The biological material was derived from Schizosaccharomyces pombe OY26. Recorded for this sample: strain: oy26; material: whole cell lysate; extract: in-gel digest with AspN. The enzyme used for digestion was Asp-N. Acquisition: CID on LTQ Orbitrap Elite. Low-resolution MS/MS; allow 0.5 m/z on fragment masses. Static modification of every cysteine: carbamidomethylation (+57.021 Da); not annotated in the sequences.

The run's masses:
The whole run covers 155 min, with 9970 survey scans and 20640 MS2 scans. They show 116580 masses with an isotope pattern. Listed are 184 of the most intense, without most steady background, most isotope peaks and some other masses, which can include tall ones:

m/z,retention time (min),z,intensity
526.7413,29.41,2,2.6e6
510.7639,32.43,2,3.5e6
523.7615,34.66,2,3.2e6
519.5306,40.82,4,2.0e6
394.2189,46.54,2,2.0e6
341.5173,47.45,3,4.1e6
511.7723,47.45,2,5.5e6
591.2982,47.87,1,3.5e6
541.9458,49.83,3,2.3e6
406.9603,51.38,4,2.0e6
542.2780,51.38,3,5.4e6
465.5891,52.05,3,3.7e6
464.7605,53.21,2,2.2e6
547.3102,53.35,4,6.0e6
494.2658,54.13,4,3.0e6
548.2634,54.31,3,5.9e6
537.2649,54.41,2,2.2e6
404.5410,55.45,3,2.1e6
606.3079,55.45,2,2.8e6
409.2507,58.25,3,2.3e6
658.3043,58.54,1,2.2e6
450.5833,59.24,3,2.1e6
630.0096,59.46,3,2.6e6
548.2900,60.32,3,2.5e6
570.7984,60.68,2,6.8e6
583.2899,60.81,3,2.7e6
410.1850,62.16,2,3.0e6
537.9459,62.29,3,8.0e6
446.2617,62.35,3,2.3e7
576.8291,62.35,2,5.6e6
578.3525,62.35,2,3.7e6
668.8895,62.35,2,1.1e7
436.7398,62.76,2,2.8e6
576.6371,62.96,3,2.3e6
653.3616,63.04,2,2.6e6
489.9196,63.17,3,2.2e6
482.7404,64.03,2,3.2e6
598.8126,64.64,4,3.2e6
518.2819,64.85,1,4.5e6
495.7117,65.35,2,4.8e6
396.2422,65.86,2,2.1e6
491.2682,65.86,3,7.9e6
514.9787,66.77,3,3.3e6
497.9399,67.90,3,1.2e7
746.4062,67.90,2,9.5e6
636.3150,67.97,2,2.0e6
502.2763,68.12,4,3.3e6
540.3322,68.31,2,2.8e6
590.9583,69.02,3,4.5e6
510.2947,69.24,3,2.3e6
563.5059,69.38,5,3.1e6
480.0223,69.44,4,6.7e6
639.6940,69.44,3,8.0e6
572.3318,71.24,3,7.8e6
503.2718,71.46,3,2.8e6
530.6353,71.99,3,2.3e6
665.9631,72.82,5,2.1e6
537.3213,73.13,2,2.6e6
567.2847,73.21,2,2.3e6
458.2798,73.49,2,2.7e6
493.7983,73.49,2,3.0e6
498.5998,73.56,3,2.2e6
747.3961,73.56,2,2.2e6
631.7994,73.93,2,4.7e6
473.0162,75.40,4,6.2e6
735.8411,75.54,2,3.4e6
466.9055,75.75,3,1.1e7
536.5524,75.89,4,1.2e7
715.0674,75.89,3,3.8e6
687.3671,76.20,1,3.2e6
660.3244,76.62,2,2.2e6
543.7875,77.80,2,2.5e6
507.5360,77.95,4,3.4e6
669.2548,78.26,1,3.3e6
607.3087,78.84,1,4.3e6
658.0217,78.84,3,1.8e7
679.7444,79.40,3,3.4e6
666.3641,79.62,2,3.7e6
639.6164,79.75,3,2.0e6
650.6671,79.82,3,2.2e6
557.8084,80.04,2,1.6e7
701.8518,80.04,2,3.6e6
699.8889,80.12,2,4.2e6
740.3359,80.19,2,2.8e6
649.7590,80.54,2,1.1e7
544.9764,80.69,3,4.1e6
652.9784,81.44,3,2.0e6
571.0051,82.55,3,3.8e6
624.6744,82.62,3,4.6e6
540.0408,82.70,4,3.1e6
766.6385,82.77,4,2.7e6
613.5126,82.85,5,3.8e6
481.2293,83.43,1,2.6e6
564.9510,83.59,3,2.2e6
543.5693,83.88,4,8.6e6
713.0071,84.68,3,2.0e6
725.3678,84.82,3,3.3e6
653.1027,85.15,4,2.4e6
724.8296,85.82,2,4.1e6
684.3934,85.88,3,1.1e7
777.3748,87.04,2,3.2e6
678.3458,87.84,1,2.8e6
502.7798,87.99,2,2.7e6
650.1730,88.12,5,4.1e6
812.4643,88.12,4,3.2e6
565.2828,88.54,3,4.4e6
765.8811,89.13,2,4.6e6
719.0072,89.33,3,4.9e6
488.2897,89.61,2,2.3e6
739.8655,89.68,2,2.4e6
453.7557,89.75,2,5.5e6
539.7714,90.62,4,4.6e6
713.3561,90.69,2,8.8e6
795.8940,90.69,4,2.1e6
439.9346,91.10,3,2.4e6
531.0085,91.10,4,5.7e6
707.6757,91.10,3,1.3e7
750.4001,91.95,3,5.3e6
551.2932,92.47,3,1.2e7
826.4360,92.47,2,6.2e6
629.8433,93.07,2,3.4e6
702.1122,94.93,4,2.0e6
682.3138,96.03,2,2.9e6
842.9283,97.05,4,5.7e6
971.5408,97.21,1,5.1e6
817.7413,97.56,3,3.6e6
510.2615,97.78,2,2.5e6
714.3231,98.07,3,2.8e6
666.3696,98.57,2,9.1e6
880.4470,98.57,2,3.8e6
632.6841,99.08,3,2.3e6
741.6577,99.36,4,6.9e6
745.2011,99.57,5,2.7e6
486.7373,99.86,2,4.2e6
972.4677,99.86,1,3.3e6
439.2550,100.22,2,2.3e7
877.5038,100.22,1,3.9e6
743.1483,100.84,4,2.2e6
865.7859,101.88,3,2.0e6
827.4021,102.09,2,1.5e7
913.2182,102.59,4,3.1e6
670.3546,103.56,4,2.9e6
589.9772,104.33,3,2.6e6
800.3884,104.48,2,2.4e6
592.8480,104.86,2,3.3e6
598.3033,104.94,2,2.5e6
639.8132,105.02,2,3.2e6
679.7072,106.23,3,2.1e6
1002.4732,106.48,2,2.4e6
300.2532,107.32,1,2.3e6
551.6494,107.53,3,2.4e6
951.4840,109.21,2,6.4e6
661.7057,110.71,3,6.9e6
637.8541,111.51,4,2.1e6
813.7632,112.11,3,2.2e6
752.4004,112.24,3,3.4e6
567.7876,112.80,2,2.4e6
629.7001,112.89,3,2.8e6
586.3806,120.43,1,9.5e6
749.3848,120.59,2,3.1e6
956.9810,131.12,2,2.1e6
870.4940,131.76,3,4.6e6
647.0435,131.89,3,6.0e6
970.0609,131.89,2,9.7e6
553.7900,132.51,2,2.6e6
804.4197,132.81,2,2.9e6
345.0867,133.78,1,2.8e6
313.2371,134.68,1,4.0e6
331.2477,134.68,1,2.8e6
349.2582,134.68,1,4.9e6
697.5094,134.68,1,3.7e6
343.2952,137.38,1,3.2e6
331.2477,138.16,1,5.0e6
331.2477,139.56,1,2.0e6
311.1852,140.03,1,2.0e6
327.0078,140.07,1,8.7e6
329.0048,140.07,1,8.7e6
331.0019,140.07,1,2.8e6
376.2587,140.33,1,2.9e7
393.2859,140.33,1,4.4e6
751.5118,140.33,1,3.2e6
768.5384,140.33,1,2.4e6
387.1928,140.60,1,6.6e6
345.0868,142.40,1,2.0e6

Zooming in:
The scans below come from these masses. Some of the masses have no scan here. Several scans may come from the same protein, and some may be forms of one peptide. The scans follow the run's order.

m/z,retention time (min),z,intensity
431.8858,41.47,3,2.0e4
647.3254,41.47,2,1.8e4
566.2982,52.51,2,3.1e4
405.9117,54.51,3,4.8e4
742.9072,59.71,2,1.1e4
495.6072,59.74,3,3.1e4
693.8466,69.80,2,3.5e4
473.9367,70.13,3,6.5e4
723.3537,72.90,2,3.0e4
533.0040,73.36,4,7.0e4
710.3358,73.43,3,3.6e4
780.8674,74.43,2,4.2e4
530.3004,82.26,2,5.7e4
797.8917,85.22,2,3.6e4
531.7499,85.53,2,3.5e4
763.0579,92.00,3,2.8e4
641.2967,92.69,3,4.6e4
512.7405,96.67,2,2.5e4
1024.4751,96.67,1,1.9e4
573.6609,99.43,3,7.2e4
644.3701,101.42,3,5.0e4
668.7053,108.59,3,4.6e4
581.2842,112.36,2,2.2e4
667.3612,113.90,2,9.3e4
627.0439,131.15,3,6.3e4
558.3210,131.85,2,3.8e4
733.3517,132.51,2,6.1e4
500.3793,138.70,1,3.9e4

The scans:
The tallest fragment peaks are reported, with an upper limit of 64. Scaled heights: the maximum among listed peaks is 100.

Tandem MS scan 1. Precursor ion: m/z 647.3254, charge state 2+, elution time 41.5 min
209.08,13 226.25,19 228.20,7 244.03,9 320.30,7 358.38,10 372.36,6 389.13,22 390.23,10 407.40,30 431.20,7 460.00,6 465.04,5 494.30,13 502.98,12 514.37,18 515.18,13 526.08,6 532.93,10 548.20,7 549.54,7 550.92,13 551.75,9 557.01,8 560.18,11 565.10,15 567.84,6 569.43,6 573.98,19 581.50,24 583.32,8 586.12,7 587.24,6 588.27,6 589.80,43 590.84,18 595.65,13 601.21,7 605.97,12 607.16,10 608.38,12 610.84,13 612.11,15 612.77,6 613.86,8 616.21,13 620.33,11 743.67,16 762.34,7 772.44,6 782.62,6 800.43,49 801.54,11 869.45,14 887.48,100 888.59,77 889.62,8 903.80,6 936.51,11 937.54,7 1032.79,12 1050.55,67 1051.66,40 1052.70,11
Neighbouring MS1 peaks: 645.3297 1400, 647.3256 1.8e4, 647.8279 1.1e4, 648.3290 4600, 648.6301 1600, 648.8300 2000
Peak annotations: [(358.38, "y3 +PLE"), (514.37, "y4 +R"), (372.36, "y6 2+ +TQ"), (800.43, "y7 +G"), (887.48, "y8 +S"), (1050.55, "y9 +Y"), (589.80, "y10 2+ +K"), (244.03, "b2 +DK"), (407.40, "b3 +Y"), (494.30, "b4 +S"), (936.51, "b8"), (573.98, "b10 2+ +PL"), (869.45, "y8-H2O"), (226.25, "b2-H2O"), (389.13, "b3-H2O"), (762.34, "b7-H2O"), (801.54, "y7 M+1"), (937.54, "b8 M+1"), (1051.66, "y9 M+1")]
Matches:
- DKYSGTQRPLE	0.99

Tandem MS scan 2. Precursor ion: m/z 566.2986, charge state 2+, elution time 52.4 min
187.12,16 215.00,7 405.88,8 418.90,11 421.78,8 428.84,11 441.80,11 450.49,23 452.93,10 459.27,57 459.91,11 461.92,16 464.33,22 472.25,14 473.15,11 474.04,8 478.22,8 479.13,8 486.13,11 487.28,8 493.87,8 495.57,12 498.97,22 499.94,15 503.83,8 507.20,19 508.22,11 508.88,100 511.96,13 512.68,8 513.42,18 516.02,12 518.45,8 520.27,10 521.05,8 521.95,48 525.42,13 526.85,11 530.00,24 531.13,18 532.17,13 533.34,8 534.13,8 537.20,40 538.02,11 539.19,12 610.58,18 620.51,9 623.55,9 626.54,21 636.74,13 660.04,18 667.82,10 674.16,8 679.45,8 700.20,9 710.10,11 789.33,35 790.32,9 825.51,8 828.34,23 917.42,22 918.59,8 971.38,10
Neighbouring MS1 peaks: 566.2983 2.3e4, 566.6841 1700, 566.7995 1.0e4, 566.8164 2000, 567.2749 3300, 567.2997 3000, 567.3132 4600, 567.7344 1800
Peak annotations: [(532.17, "y5"), (789.33, "y7 +EK"), (917.42, "y8 +K"), (459.27, "y8 2+"), (508.88, "y9 2+ +V"), (215.00, "b2 +DV"), (472.25, "b4 +KE"), (971.38, "b8"), (521.95, "b9 2+ +A"), (825.51, "b7-NH3"), (512.68, "b9-H2O 2+"), (187.12, "a2"), (790.32, "y7 M+1"), (918.59, "y8 M+1")]
Matches:
- DVKEKIEEAA	0.99

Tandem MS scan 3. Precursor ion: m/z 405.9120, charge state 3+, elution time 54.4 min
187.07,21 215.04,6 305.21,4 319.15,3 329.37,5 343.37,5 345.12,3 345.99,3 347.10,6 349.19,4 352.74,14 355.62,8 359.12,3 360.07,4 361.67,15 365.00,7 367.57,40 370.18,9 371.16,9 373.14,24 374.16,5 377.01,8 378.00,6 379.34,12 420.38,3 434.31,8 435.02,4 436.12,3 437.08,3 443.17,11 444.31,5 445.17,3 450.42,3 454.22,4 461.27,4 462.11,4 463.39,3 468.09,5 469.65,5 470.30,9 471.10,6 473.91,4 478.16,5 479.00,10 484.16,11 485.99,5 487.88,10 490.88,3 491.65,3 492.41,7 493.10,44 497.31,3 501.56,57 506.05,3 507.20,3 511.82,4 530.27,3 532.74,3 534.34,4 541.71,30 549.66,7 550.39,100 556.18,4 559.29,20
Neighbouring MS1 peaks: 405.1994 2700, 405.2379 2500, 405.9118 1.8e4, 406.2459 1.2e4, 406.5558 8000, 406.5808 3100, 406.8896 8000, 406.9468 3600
Peak annotations: [(501.56, "y8 2+"), (371.16, "b6 2+"), (493.10, "b8 2+ +FP"), (187.07, "a2")]
Matches:
- DVLRKKFPNV	0.99

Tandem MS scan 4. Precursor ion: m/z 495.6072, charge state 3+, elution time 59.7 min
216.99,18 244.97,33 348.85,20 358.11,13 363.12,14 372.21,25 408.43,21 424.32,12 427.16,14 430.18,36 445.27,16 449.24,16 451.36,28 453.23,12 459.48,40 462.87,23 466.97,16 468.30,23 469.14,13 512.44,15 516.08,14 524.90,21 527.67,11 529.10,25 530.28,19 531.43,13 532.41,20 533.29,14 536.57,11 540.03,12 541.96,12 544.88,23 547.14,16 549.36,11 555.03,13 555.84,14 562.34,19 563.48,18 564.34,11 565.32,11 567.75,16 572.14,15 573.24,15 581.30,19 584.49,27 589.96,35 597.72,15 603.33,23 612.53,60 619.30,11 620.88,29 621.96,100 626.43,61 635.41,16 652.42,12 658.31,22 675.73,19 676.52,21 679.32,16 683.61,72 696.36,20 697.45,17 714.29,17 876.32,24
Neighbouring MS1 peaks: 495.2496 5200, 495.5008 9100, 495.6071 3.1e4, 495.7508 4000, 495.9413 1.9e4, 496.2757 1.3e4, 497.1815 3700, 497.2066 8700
Peak annotations: [(714.29, "y6"), (529.10, "y9 2+ +KTI"), (620.88, "y11 2+ +IA"), (244.97, "b2 +DE"), (358.11, "b3 +I"), (658.31, "b6 +AKT"), (562.34, "b10 2+"), (626.43, "b11 2+ +Q"), (683.61, "b12 2+ +N"), (216.99, "a2 or y2-NH3")]
Matches:
- DEIAKTIPRVQNT	0.99

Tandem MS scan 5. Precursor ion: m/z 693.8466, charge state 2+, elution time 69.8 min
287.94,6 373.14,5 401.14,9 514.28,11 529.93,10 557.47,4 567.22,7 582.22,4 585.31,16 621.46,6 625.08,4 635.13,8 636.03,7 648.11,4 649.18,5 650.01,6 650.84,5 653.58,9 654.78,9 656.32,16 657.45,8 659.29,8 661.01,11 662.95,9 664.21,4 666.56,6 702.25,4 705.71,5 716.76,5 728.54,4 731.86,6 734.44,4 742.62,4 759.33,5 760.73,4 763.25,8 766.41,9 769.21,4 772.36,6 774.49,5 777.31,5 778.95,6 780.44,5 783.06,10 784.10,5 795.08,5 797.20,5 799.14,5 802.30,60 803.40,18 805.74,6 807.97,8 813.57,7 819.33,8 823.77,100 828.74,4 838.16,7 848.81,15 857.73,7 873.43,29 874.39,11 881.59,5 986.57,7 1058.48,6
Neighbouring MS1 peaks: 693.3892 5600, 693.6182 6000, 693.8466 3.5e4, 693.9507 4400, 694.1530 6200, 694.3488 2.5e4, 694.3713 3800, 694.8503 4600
Peak annotations: [(802.30, "y8"), (873.43, "y9 +A"), (986.57, "y10 +I"), (401.14, "b4"), (514.28, "b5 +I"), (585.31, "b6 +A"), (567.22, "b6-H2O"), (803.40, "y8 M+1"), (874.39, "y9 M+1")]
Matches:
- DDGLIAPGTRVSGE	0.99

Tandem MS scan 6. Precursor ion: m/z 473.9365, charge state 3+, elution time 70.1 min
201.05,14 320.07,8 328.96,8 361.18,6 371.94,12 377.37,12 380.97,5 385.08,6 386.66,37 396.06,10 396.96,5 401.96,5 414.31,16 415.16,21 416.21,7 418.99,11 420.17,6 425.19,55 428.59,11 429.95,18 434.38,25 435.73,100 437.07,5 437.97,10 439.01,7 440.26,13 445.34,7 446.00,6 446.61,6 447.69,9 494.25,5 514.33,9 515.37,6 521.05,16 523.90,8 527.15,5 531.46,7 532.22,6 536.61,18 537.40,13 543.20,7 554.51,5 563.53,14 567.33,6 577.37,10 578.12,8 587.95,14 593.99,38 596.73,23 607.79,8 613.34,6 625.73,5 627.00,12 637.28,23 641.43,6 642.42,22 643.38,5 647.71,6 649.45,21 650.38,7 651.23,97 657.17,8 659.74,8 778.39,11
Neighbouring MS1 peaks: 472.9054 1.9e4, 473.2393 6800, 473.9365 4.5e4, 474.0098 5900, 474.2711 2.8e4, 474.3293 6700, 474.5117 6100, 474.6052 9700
Peak annotations: [(536.61, "y4"), (649.45, "y5 +L"), (778.39, "y6 +E"), (596.73, "y9 2+ +REK"), (435.73, "y10 3+ +I"), (514.33, "b4"), (642.42, "b5 +K"), (386.66, "b6 2+ +E"), (521.05, "b8 2+ +LR"), (577.37, "b9 2+ +L"), (651.23, "b10 2+ +F"), (377.37, "b6-H2O 2+"), (643.38, "b5 M+1"), (650.38, "y5 M+1")]
Matches:
- DIREKELRLFT	0.99

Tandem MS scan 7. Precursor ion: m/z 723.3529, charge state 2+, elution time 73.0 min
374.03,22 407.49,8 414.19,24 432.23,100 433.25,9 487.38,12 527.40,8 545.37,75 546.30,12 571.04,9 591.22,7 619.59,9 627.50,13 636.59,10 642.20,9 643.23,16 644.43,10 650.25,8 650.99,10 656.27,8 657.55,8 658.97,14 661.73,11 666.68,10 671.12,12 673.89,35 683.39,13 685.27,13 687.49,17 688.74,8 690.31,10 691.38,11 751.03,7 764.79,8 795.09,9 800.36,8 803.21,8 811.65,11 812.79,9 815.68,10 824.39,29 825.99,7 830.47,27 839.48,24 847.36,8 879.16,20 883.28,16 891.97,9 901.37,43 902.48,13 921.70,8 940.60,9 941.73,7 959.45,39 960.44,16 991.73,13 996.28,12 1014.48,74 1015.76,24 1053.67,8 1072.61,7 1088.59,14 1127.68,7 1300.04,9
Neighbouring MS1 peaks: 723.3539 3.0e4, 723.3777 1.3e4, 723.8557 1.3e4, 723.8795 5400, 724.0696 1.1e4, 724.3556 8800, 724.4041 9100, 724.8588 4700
Peak annotations: [(432.23, "y4"), (545.37, "y5 +L"), (644.43, "y6 +V"), (830.47, "y8 +EG"), (959.45, "y9 +E"), (1072.61, "y10 +I"), (374.03, "b3 +DEE"), (901.37, "b8"), (1014.48, "b9 +L"), (414.19, "y4-H2O"), (527.40, "y5-H2O"), (683.39, "y7-H2O"), (883.28, "b8-H2O"), (433.25, "y4 M+1"), (546.30, "y5 M+1"), (902.48, "b8 M+1"), (960.44, "y9 M+1")]
Matches:
- DEEIEEGVLPTSK	0.99

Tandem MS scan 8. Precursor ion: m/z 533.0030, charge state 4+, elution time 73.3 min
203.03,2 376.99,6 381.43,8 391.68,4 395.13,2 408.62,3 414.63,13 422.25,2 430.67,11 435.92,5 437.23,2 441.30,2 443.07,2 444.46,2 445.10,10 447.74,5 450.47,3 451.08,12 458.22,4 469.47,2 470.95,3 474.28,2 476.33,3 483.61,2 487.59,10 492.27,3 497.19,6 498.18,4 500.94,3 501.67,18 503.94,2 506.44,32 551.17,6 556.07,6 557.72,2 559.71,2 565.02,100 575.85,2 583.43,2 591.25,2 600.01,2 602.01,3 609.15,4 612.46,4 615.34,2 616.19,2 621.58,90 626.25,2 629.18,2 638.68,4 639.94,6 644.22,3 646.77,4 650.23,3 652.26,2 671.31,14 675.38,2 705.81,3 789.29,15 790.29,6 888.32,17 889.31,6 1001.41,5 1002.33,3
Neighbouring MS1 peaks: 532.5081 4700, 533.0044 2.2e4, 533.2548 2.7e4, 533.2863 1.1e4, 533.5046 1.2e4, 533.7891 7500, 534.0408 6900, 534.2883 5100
Peak annotations: [(671.31, "y6"), (565.02, "y10 2+"), (621.58, "y11 2+ +L"), (414.63, "y11 3+"), (626.25, "b5"), (789.29, "b6 +Y"), (888.32, "b7 +V"), (445.10, "b7 2+"), (1001.41, "b8 +L"), (501.67, "b8 2+"), (506.44, "y9-H2O 2+"), (451.08, "a4 or y8 2+"), (790.29, "b6 M+1"), (889.31, "b7 M+1"), (1002.33, "b8 M+1")]
Matches:
- DEHPFYVLVETQGSNKEH	0.99

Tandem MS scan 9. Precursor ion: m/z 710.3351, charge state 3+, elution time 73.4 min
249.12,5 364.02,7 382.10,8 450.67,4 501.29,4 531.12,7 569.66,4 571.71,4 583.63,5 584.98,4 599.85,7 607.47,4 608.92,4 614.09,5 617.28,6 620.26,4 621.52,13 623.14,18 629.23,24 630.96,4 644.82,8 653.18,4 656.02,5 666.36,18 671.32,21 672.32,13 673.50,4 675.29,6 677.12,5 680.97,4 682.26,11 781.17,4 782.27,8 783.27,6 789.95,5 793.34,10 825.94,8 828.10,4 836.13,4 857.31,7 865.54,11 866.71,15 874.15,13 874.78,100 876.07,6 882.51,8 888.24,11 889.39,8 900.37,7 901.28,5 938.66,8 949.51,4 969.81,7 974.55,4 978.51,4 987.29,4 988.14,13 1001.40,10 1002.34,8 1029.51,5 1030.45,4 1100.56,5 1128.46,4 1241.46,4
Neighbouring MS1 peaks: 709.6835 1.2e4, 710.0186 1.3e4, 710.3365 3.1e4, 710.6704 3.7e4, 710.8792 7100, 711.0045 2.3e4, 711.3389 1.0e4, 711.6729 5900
The same neutral mass as scan 8, at another charge and at about the same time. Shared peaks include that scan's b7, b8, y6 and y11 2+.
Peak annotations: [(671.32, "y6"), (900.37, "y8 +TQ"), (1029.51, "y9 +E"), (1128.46, "y10 +V"), (1241.46, "y11 +L"), (621.52, "y11 2+"), (825.94, "y14 2+ +FYV"), (874.78, "y15 2+ +P"), (629.23, "y16 3+ +H"), (382.10, "b3 +DEH"), (888.24, "b7"), (1001.40, "b8 +L"), (1100.56, "b9 +V"), (782.27, "y7-NH3"), (882.51, "y8-H2O"), (865.54, "y15-H2O 2+"), (623.14, "y16-H2O 3+"), (364.02, "b3-H2O"), (793.34, "b14-NH3 2+ or b14-H2O 2+"), (1030.45, "y9 M+1")]
Matches:
- DEHPFYVLVETQGSNKEH	0.99

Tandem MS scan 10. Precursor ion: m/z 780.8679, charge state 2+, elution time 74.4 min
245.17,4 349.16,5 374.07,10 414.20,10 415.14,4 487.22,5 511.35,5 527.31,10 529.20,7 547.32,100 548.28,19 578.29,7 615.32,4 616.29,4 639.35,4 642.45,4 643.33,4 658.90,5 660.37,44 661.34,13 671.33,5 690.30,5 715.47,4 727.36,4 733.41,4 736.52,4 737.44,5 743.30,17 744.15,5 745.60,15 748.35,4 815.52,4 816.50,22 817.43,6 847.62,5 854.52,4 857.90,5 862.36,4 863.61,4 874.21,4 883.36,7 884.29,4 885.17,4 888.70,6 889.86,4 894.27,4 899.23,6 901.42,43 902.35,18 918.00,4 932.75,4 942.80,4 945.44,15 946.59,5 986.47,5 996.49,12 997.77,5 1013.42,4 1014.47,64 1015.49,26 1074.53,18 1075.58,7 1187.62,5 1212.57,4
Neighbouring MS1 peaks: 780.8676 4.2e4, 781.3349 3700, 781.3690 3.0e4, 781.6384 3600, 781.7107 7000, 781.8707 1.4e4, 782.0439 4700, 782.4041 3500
Compared with scan 7, this peptide measures about 115.03 Da heavier. Recurring here: scan 7's b3, b8 and b9. Shifted by that mass: that scan's y4 to 547.32 (y5 here), y5 to 660.37 (y6 here), y8 to 945.44 (y9 here), y9 to 1074.53 (y10 here), y10 to 1187.62 (y11 here).
Peak annotations: [(349.16, "y3 +SKD"), (547.32, "y5 +PT"), (660.37, "y6 +L"), (816.50, "y8 +GV"), (945.44, "y9 +E"), (1074.53, "y10 +E"), (1187.62, "y11 +I"), (658.90, "y12 2+ +E"), (374.07, "b3 +DEE"), (487.22, "b4 +I"), (616.29, "b5 +E"), (901.42, "b8 +EGV"), (1014.47, "b9 +L"), (1212.57, "b11 +PT"), (642.45, "y6-H2O"), (727.36, "b6-H2O"), (883.36, "b8-H2O"), (996.49, "b9-H2O"), (986.47, "a9"), (548.28, "y5 M+1"), (661.34, "y6 M+1"), (817.43, "y8 M+1"), (884.29, "b8-H2O M+1"), (902.35, "b8 M+1"), (946.59, "y9 M+1"), (1015.49, "b9 M+1"), (1075.58, "y10 M+1")]
Matches:
- DEEIEEGVLPTSKD	0.99

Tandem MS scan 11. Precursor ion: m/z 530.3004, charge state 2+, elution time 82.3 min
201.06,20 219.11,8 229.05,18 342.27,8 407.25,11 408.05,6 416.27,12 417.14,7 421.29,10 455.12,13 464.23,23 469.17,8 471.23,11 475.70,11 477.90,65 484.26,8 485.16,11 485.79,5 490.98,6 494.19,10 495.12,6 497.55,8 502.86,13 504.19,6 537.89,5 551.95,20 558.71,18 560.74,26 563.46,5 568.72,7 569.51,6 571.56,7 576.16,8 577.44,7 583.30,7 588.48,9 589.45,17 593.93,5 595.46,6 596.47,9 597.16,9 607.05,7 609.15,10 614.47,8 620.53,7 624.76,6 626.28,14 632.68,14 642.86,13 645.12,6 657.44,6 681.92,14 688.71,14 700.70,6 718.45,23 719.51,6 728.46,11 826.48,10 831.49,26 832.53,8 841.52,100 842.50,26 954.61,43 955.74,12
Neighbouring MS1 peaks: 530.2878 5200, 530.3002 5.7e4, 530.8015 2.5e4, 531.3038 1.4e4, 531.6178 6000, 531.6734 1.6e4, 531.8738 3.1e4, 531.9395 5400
Peak annotations: [(219.11, "y2 +IS"), (589.45, "y5 +KEI"), (718.45, "y6 +E"), (831.49, "y7 +L"), (416.27, "y7 2+"), (229.05, "b2 +DL"), (342.27, "b3 +L"), (471.23, "b4 +E"), (728.46, "b6 +KE"), (841.52, "b7 +I"), (421.29, "b7 2+"), (954.61, "b8 +I"), (477.90, "b8 2+"), (719.51, "y6 M+1"), (832.53, "y7 M+1"), (842.50, "b7 M+1"), (955.74, "b8 M+1")]
Matches:
- DLLEKEIIS	0.99

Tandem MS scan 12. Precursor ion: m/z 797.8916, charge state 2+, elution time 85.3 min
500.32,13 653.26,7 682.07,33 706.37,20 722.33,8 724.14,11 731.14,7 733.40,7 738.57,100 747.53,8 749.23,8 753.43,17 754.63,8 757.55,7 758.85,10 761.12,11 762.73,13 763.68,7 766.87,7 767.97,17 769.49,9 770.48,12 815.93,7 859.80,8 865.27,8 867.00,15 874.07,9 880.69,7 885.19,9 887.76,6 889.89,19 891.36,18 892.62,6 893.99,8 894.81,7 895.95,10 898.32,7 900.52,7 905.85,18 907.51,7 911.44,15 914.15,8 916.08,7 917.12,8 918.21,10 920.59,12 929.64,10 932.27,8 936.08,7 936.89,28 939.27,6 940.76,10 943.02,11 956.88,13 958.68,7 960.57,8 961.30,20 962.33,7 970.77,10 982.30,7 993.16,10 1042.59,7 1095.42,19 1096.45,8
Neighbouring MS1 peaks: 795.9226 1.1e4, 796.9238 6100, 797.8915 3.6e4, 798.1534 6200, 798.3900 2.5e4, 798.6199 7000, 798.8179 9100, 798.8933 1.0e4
Peak annotations: [(500.32, "y5"), (706.37, "b6"), (932.27, "b8 +PE"), (1095.42, "b9 +Y"), (682.07, "b12 2+ +PIG"), (738.57, "b13 2+ +I"), (1096.45, "b9 M+1")]
Matches:
- DYEAARPEYPIGIT	0.90

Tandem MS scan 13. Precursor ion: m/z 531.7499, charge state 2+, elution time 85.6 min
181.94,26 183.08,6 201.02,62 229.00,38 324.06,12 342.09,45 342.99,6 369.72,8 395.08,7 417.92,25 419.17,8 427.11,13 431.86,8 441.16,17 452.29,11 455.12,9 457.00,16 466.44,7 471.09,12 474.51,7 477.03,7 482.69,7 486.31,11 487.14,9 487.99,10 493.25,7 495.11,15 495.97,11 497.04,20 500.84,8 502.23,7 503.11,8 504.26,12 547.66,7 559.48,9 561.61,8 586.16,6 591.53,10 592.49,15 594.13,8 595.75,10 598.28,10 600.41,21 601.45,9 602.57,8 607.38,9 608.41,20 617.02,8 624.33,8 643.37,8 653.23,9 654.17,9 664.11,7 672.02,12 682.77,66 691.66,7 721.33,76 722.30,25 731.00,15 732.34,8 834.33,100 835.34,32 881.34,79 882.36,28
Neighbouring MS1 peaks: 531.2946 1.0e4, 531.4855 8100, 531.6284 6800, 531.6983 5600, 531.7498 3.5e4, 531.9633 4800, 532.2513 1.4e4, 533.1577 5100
Peak annotations: [(181.94, "y1 +Y"), (455.12, "y3 +IC"), (834.33, "y6 +LEH"), (417.92, "y6 2+"), (229.00, "b2 +DI"), (471.09, "b4 +LE"), (608.41, "b5 +H"), (881.34, "b7 +IC"), (201.02, "a2"), (324.06, "b3-H2O or y2-H2O"), (342.09, "y2 or b3"), (721.33, "y5 or b6"), (835.34, "y6 M+1"), (882.36, "b7 M+1")]
Matches:
- DILEHICY	0.99

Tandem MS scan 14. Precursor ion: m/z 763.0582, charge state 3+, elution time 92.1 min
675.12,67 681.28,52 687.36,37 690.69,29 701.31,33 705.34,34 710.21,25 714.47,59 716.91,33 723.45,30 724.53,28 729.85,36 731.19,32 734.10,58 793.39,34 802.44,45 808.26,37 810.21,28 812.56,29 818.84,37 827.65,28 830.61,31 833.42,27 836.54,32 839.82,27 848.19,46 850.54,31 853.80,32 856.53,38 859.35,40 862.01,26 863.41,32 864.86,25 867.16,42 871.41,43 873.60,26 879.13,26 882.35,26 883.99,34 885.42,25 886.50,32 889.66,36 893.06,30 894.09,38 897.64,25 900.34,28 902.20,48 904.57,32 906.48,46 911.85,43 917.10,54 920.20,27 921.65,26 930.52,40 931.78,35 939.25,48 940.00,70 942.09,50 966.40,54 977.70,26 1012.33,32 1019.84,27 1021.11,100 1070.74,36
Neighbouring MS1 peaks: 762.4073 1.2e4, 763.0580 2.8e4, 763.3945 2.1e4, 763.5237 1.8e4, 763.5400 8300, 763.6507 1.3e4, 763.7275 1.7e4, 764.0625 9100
Peak annotations: [(833.42, "b7"), (904.57, "b8 +A"), (906.48, "b16 2+"), (942.09, "b17 2+ +A"), (1021.11, "b19 2+ +TG"), (1070.74, "b20 2+ +V"), (897.64, "b16-H2O 2+")]
Matches:
- DLYVRSVAFSPDGKYLATGVE	0.90

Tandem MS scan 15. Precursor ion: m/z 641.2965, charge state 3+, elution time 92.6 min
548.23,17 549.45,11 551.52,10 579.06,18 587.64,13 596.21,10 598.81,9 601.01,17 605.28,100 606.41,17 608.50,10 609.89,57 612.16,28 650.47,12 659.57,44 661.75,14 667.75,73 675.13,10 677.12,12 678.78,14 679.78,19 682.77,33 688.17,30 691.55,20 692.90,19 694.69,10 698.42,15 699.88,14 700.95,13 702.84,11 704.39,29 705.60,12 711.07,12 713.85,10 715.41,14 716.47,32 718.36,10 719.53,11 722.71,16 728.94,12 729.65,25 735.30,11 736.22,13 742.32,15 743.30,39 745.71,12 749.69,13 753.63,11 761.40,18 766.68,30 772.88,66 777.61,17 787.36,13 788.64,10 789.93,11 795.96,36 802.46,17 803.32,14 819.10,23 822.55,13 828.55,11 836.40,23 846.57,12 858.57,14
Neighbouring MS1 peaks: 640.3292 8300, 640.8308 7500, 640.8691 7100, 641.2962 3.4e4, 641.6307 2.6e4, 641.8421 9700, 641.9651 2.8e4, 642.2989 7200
Peak annotations: [(548.23, "y5"), (605.28, "y6 +G"), (704.39, "y7 +V"), (682.77, "y13 2+"), (795.96, "y15 2+ +PE"), (846.57, "y16 2+ +T"), (609.89, "b11 2+"), (659.57, "b12 2+ +V"), (688.17, "b13 2+ +G"), (858.57, "b16 2+ +FGH"), (606.41, "y6 M+1")]
Matches:
- DDTPEHPVIDVVGFGHMG	0.99

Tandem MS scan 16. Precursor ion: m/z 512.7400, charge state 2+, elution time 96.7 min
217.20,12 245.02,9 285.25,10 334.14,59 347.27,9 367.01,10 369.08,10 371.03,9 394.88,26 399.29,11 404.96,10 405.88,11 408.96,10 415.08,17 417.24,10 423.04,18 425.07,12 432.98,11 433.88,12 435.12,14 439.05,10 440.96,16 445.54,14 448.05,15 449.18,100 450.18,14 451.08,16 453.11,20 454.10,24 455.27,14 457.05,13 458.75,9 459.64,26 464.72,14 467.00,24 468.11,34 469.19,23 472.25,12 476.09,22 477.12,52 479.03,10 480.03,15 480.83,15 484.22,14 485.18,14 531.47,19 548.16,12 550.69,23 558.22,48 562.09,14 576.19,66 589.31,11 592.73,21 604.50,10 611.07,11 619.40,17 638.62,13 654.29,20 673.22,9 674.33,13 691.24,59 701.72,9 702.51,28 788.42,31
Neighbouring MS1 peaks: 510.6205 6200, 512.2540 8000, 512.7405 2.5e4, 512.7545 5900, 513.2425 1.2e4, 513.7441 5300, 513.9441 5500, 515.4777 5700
Peak annotations: [(334.14, "y3 +PFA"), (449.18, "y4 +D"), (548.16, "y5 +V"), (477.12, "b4"), (576.19, "b5 +V"), (691.24, "b6 +D"), (788.42, "b7 +P"), (245.02, "b2-NH3"), (558.22, "b5-H2O"), (673.22, "b6-H2O"), (450.18, "y4 M+1")]
Matches:
- NFNTVDPFA	0.99

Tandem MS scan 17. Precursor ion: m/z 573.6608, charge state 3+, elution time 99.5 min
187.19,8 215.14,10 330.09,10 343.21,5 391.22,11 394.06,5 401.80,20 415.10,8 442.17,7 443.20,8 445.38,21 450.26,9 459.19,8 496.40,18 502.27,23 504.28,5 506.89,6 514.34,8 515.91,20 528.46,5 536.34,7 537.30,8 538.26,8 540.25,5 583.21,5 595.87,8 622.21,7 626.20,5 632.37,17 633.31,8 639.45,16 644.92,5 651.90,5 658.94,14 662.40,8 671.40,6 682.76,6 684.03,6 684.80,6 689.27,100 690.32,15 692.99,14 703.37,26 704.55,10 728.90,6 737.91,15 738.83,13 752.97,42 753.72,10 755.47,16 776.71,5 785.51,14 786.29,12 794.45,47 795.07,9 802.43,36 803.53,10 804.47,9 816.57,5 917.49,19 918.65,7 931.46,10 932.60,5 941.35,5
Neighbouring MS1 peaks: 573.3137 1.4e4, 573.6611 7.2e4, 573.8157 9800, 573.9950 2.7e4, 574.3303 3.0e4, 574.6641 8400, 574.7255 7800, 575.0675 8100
Peak annotations: [(504.28, "y5"), (632.37, "y6 +K"), (401.80, "y8 2+ +IG"), (639.45, "y12 2+"), (752.97, "y14 2+ +QV"), (215.14, "b2 +DV"), (343.21, "b3 +Q"), (442.17, "b4 +V"), (917.49, "b8"), (459.19, "b8 2+"), (515.91, "b9 2+ +I"), (737.91, "b14 2+"), (794.45, "b15 2+ +L"), (671.40, "y7-H2O"), (728.90, "b14-H2O 2+"), (187.19, "a2"), (502.27, "y10 2+ or y14 3+"), (689.27, "y7 or y13 2+"), (785.51, "b15-H2O 2+ or y8-NH3"), (802.43, "y8 or y15 2+"), (633.31, "y6 M+1"), (918.65, "b8 M+1")]
Matches:
- DVQVFKSIIGKDGSLI	0.99

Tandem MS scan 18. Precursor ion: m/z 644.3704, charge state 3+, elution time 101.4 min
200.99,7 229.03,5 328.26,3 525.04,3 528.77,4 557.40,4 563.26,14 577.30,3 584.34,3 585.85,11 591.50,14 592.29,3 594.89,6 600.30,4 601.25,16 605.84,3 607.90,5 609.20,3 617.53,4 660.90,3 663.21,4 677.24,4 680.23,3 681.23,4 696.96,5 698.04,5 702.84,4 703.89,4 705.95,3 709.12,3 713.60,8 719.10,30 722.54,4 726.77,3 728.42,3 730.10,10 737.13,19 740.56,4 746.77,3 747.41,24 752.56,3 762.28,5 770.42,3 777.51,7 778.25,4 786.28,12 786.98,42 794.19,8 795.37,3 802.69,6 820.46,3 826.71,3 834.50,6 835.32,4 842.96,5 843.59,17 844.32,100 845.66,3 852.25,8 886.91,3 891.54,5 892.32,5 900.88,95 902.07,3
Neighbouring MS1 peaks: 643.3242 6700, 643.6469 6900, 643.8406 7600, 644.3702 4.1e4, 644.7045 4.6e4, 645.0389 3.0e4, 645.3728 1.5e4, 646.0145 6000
Peak annotations: [(229.03, "b2 +DL"), (328.26, "b3 +V"), (557.40, "b5 +ND"), (786.28, "b7 +TK"), (786.98, "b13 2+"), (844.32, "b14 2+ +N"), (563.26, "b14 3+"), (900.88, "b15 2+ +L")]
Matches:
- DLVNDTKKRLIEFNLL	0.99

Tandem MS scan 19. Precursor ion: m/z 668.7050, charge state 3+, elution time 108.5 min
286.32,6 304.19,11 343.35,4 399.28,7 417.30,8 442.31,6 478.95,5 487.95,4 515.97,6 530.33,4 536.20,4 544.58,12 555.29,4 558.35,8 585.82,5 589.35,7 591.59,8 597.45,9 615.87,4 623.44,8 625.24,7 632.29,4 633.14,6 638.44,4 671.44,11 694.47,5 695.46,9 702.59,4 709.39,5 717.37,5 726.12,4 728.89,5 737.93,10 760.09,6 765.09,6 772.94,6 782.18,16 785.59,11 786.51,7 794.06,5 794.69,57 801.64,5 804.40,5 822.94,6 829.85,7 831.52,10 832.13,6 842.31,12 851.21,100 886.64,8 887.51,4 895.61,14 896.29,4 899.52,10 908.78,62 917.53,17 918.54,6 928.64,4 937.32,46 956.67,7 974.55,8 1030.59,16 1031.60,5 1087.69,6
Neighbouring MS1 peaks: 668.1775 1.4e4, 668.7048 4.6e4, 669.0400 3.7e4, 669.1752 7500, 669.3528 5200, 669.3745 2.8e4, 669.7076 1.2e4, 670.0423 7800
Relative to scan 17, this peptide measures about 285.13 Da heavier. The peaks in common include scan 17's b4, b14 2+ and b15 2+. Moved by the same mass, divided by the ion's charge: that scan's y12 2+ to 782.18 (y15 2+ here), y14 2+ to 895.61 (y17 2+ here).
Peak annotations: [(304.19, "y3 +DGL"), (417.30, "y4 +I"), (530.33, "y5 +L"), (974.55, "y10"), (487.95, "y10 2+"), (782.18, "y15 2+"), (831.52, "y16 2+ +V"), (895.61, "y17 2+ +Q"), (597.45, "y17 3+"), (442.31, "b4"), (589.35, "b5 +F"), (717.37, "b6 +K"), (804.40, "b7 +S"), (1030.59, "b9 +II"), (694.47, "b13 2+"), (737.93, "b14 2+ +S"), (794.69, "b15 2+ +L"), (851.21, "b16 2+ +I"), (908.78, "b17 2+ +D"), (937.32, "b18 2+ +G"), (399.28, "y4-H2O"), (785.59, "b15-H2O 2+"), (544.58, "b10 2+ or y11 2+"), (842.31, "b16-H2O 2+ or b16-NH3 2+"), (917.53, "y9 or b8"), (1031.60, "b9 M+1")]
Matches:
- DVQVFKSIIGKDGSLIDGL	0.99

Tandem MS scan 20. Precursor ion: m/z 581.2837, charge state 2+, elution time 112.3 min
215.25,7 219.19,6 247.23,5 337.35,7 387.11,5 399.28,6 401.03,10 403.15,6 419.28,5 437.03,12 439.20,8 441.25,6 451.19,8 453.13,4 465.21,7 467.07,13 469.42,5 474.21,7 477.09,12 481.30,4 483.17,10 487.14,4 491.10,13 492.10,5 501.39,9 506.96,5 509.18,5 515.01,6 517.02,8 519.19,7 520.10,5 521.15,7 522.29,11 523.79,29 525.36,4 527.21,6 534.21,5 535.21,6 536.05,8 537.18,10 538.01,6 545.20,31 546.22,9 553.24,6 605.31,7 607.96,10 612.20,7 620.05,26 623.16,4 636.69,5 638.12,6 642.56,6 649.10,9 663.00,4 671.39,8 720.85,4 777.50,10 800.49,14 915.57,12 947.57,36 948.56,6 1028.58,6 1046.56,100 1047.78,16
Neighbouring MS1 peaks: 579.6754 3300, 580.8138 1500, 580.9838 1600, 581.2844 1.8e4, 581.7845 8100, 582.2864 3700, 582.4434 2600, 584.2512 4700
Peak annotations: [(215.25, "y2 +VP"), (671.39, "y7"), (915.57, "y9 +PF"), (1046.56, "y10 +M"), (247.23, "b2 +DM"), (491.10, "b4 +PF"), (649.10, "b6 +SA"), (777.50, "b7 +Q"), (947.57, "b9 +GI"), (800.49, "y8-H2O"), (219.19, "a2"), (492.10, "b4 M+1"), (948.56, "b9 M+1")]
Matches:
- DMPFSAQGIVP	0.70
- MDPFSAQGIVP	0.30
The peaks leave doubt about the order of one residue pair.

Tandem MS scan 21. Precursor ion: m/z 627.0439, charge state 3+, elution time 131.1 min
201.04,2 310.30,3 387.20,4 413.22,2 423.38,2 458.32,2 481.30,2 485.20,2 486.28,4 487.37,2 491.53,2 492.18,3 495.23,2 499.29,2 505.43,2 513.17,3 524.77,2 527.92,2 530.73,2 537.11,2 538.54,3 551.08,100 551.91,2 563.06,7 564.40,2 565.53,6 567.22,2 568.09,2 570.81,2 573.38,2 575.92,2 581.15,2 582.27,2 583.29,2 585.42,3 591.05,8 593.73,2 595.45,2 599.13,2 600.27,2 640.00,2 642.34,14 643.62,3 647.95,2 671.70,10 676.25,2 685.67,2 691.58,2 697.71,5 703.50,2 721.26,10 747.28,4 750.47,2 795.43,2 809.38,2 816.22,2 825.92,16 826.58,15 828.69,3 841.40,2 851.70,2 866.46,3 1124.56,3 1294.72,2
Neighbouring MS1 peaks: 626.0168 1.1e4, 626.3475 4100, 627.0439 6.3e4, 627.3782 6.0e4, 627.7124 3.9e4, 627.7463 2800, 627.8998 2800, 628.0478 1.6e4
Peak annotations: [(387.20, "y3 +PDR"), (486.28, "y4 +V"), (585.42, "y5 +V"), (642.34, "y6 +G"), (826.58, "y8 +AL"), (492.18, "y9 2+ +R"), (565.53, "y10 2+ +F"), (671.70, "y12 2+ +IV"), (721.26, "y13 2+ +V"), (825.92, "y15 2+ +PI"), (551.08, "y15 3+"), (538.54, "b5"), (1124.56, "b10"), (563.06, "b10 2+"), (647.95, "b12 2+ +LG"), (697.71, "b13 2+ +V"), (747.28, "b14 2+ +V")]
Matches:
- DIPIVIVFRALGVVPDR	0.99

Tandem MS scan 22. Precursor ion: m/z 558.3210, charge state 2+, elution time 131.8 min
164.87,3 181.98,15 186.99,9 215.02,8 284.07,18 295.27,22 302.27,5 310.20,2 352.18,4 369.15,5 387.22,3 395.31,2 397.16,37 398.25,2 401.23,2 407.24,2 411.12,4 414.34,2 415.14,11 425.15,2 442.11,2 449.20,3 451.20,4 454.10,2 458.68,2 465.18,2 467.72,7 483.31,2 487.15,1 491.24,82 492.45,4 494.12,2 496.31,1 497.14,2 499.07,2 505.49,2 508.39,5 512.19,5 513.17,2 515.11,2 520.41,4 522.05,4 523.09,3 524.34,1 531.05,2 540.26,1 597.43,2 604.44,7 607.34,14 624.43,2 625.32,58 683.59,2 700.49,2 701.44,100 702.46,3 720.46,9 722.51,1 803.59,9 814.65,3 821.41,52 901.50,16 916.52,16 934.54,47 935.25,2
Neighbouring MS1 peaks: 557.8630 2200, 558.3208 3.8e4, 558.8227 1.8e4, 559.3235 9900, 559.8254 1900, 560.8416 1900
Peak annotations: [(181.98, "y1 +Y"), (295.27, "y2 +L"), (491.24, "y4 +PV"), (604.44, "y5 +L"), (701.44, "y6 +P"), (901.50, "y8 +SL"), (215.02, "b2 +DV"), (415.14, "b4 +SL"), (512.19, "b5 +P"), (625.32, "b6 +L"), (821.41, "b8 +PV"), (934.54, "b9 +L"), (284.07, "b3-H2O"), (397.16, "b4-H2O"), (607.34, "b6-H2O"), (916.52, "b9-H2O"), (186.99, "a2"), (387.22, "a4"), (398.25, "b4-H2O M+1"), (513.17, "b5 M+1"), (702.46, "y6 M+1")]
Matches:
- DVSLPLPVLY	0.99

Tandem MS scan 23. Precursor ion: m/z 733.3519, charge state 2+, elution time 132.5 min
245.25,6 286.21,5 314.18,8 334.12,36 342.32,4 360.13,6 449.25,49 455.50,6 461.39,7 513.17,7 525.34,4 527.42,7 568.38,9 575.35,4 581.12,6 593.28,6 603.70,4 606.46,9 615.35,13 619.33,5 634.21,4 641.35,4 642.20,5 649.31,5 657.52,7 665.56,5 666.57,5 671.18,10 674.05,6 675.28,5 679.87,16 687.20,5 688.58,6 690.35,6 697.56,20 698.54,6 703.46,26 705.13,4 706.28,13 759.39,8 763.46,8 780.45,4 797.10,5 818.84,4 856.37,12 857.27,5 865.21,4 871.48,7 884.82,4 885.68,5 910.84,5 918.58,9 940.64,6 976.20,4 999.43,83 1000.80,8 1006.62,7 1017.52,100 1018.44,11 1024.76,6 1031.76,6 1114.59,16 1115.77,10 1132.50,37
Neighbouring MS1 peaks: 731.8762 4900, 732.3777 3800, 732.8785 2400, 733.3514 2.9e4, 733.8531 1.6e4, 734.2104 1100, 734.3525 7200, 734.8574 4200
Relative to scan 16, the neutral mass is about 441.22 Da heavier. Shared peaks include that scan's y3 and y4. Shifted by that mass: scan 16's b4 to 918.58 (b8 here), b5 to 1017.52 (b9 here), b6 to 1132.50 (b10 here).
Peak annotations: [(334.12, "y3 +PFA"), (449.25, "y4 +D"), (649.31, "y6 +TV"), (763.46, "y7 +N"), (314.18, "b3 +[Acetyl]-SAI"), (703.46, "b6 +QNF"), (918.58, "b8 +NT"), (1017.52, "b9 +V"), (1132.50, "b10 +D"), (1006.62, "y9-H2O"), (999.43, "b9-H2O"), (1114.59, "b10-H2O"), (286.21, "a3"), (1018.44, "b9 M+1"), (1115.77, "b10-H2O M+1")]
Matches:
- [Acetyl]-SAIQNFNTVDPFA	0.99

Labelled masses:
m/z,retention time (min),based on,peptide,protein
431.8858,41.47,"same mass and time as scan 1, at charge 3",DKYSGTQRPLE,SPBC713.03
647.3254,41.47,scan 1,DKYSGTQRPLE,SPBC713.03
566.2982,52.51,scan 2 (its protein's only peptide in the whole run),DVKEKIEEAA,SPBC16E9.02c (rests on one peptide)
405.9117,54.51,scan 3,DVLRKKFPNV,SPAC25B8.10
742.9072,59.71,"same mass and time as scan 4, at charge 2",DEIAKTIPRVQNT,SPAC25B8.10
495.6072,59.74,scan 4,DEIAKTIPRVQNT,SPAC25B8.10
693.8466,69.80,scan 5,DDGLIAPGTRVSGE,rpb2
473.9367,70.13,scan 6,DIREKELRLFT,rpb2
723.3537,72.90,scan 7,DEEIEEGVLPTSK,rer1
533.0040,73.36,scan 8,DEHPFYVLVETQGSNKEH,SPBC713.03
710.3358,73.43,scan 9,DEHPFYVLVETQGSNKEH,SPBC713.03
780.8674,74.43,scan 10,DEEIEEGVLPTSKD,rer1
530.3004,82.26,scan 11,DLLEKEIIS,SPBC713.03
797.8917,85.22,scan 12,DYEAARPEYPIGIT,SPAC25B8.10
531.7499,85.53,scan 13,DILEHICY,rpb2
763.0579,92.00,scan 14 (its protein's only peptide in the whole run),DLYVRSVAFSPDGKYLATGVE,tup12 (rests on one peptide)
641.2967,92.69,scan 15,DDTPEHPVIDVVGFGHMG,SPBC713.03
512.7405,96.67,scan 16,NFNTVDPFA,sui1
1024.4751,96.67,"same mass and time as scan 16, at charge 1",NFNTVDPFA,sui1
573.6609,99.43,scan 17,DVQVFKSIIGKDGSLI,SPBC713.03
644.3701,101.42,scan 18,DLVNDTKKRLIEFNLL,SPBC713.03
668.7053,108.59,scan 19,DVQVFKSIIGKDGSLIDGL,SPBC713.03
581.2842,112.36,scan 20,DMPFSAQGIVP (uncertain),"rpb2, if the peptide is right"
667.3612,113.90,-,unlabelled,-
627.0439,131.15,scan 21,DIPIVIVFRALGVVPDR,rpb2
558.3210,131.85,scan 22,DVSLPLPVLY,SPBC713.03
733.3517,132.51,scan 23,[Acetyl]-SAIQNFNTVDPFA,sui1
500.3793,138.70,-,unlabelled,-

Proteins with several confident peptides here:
- Scans 1, 8, 9, 11, 15, 17, 18, 19 and 22: 8 peptides of Putative D-lactate dehydrogenase C713.03, mitochondrial (SPBC713.03, Q9C1X2). These scans cover residues 55-73, 319-347, 358-366 and 402-445 of its 526 residues.
- Scans 3, 4 and 12: 3 peptides of Uncharacterized methyltransferase-like C25B8.10 (SPAC25B8.10, Q9UTA8). These scans cover residues 16-29, 77-86 and 224-236 of its 256 residues.
- Scans 5, 6, 13 and 21: 4 peptides of DNA-directed RNA polymerase II subunit RPB2 (rpb2, Q02061). These scans cover residues 265-289, 604-614 and 884-897 of its 1210 residues. Scan 20 may belong here too.
- Scans 7 and 10: 2 peptides of Protein rer1 (rer1, Q10358). These scans cover residues 90-103 of its 184 residues.
- Scans 16 and 23: 2 peptides of Protein translation factor sui1 (sui1, P79060). These scans cover residues 2-14 of its 109 residues.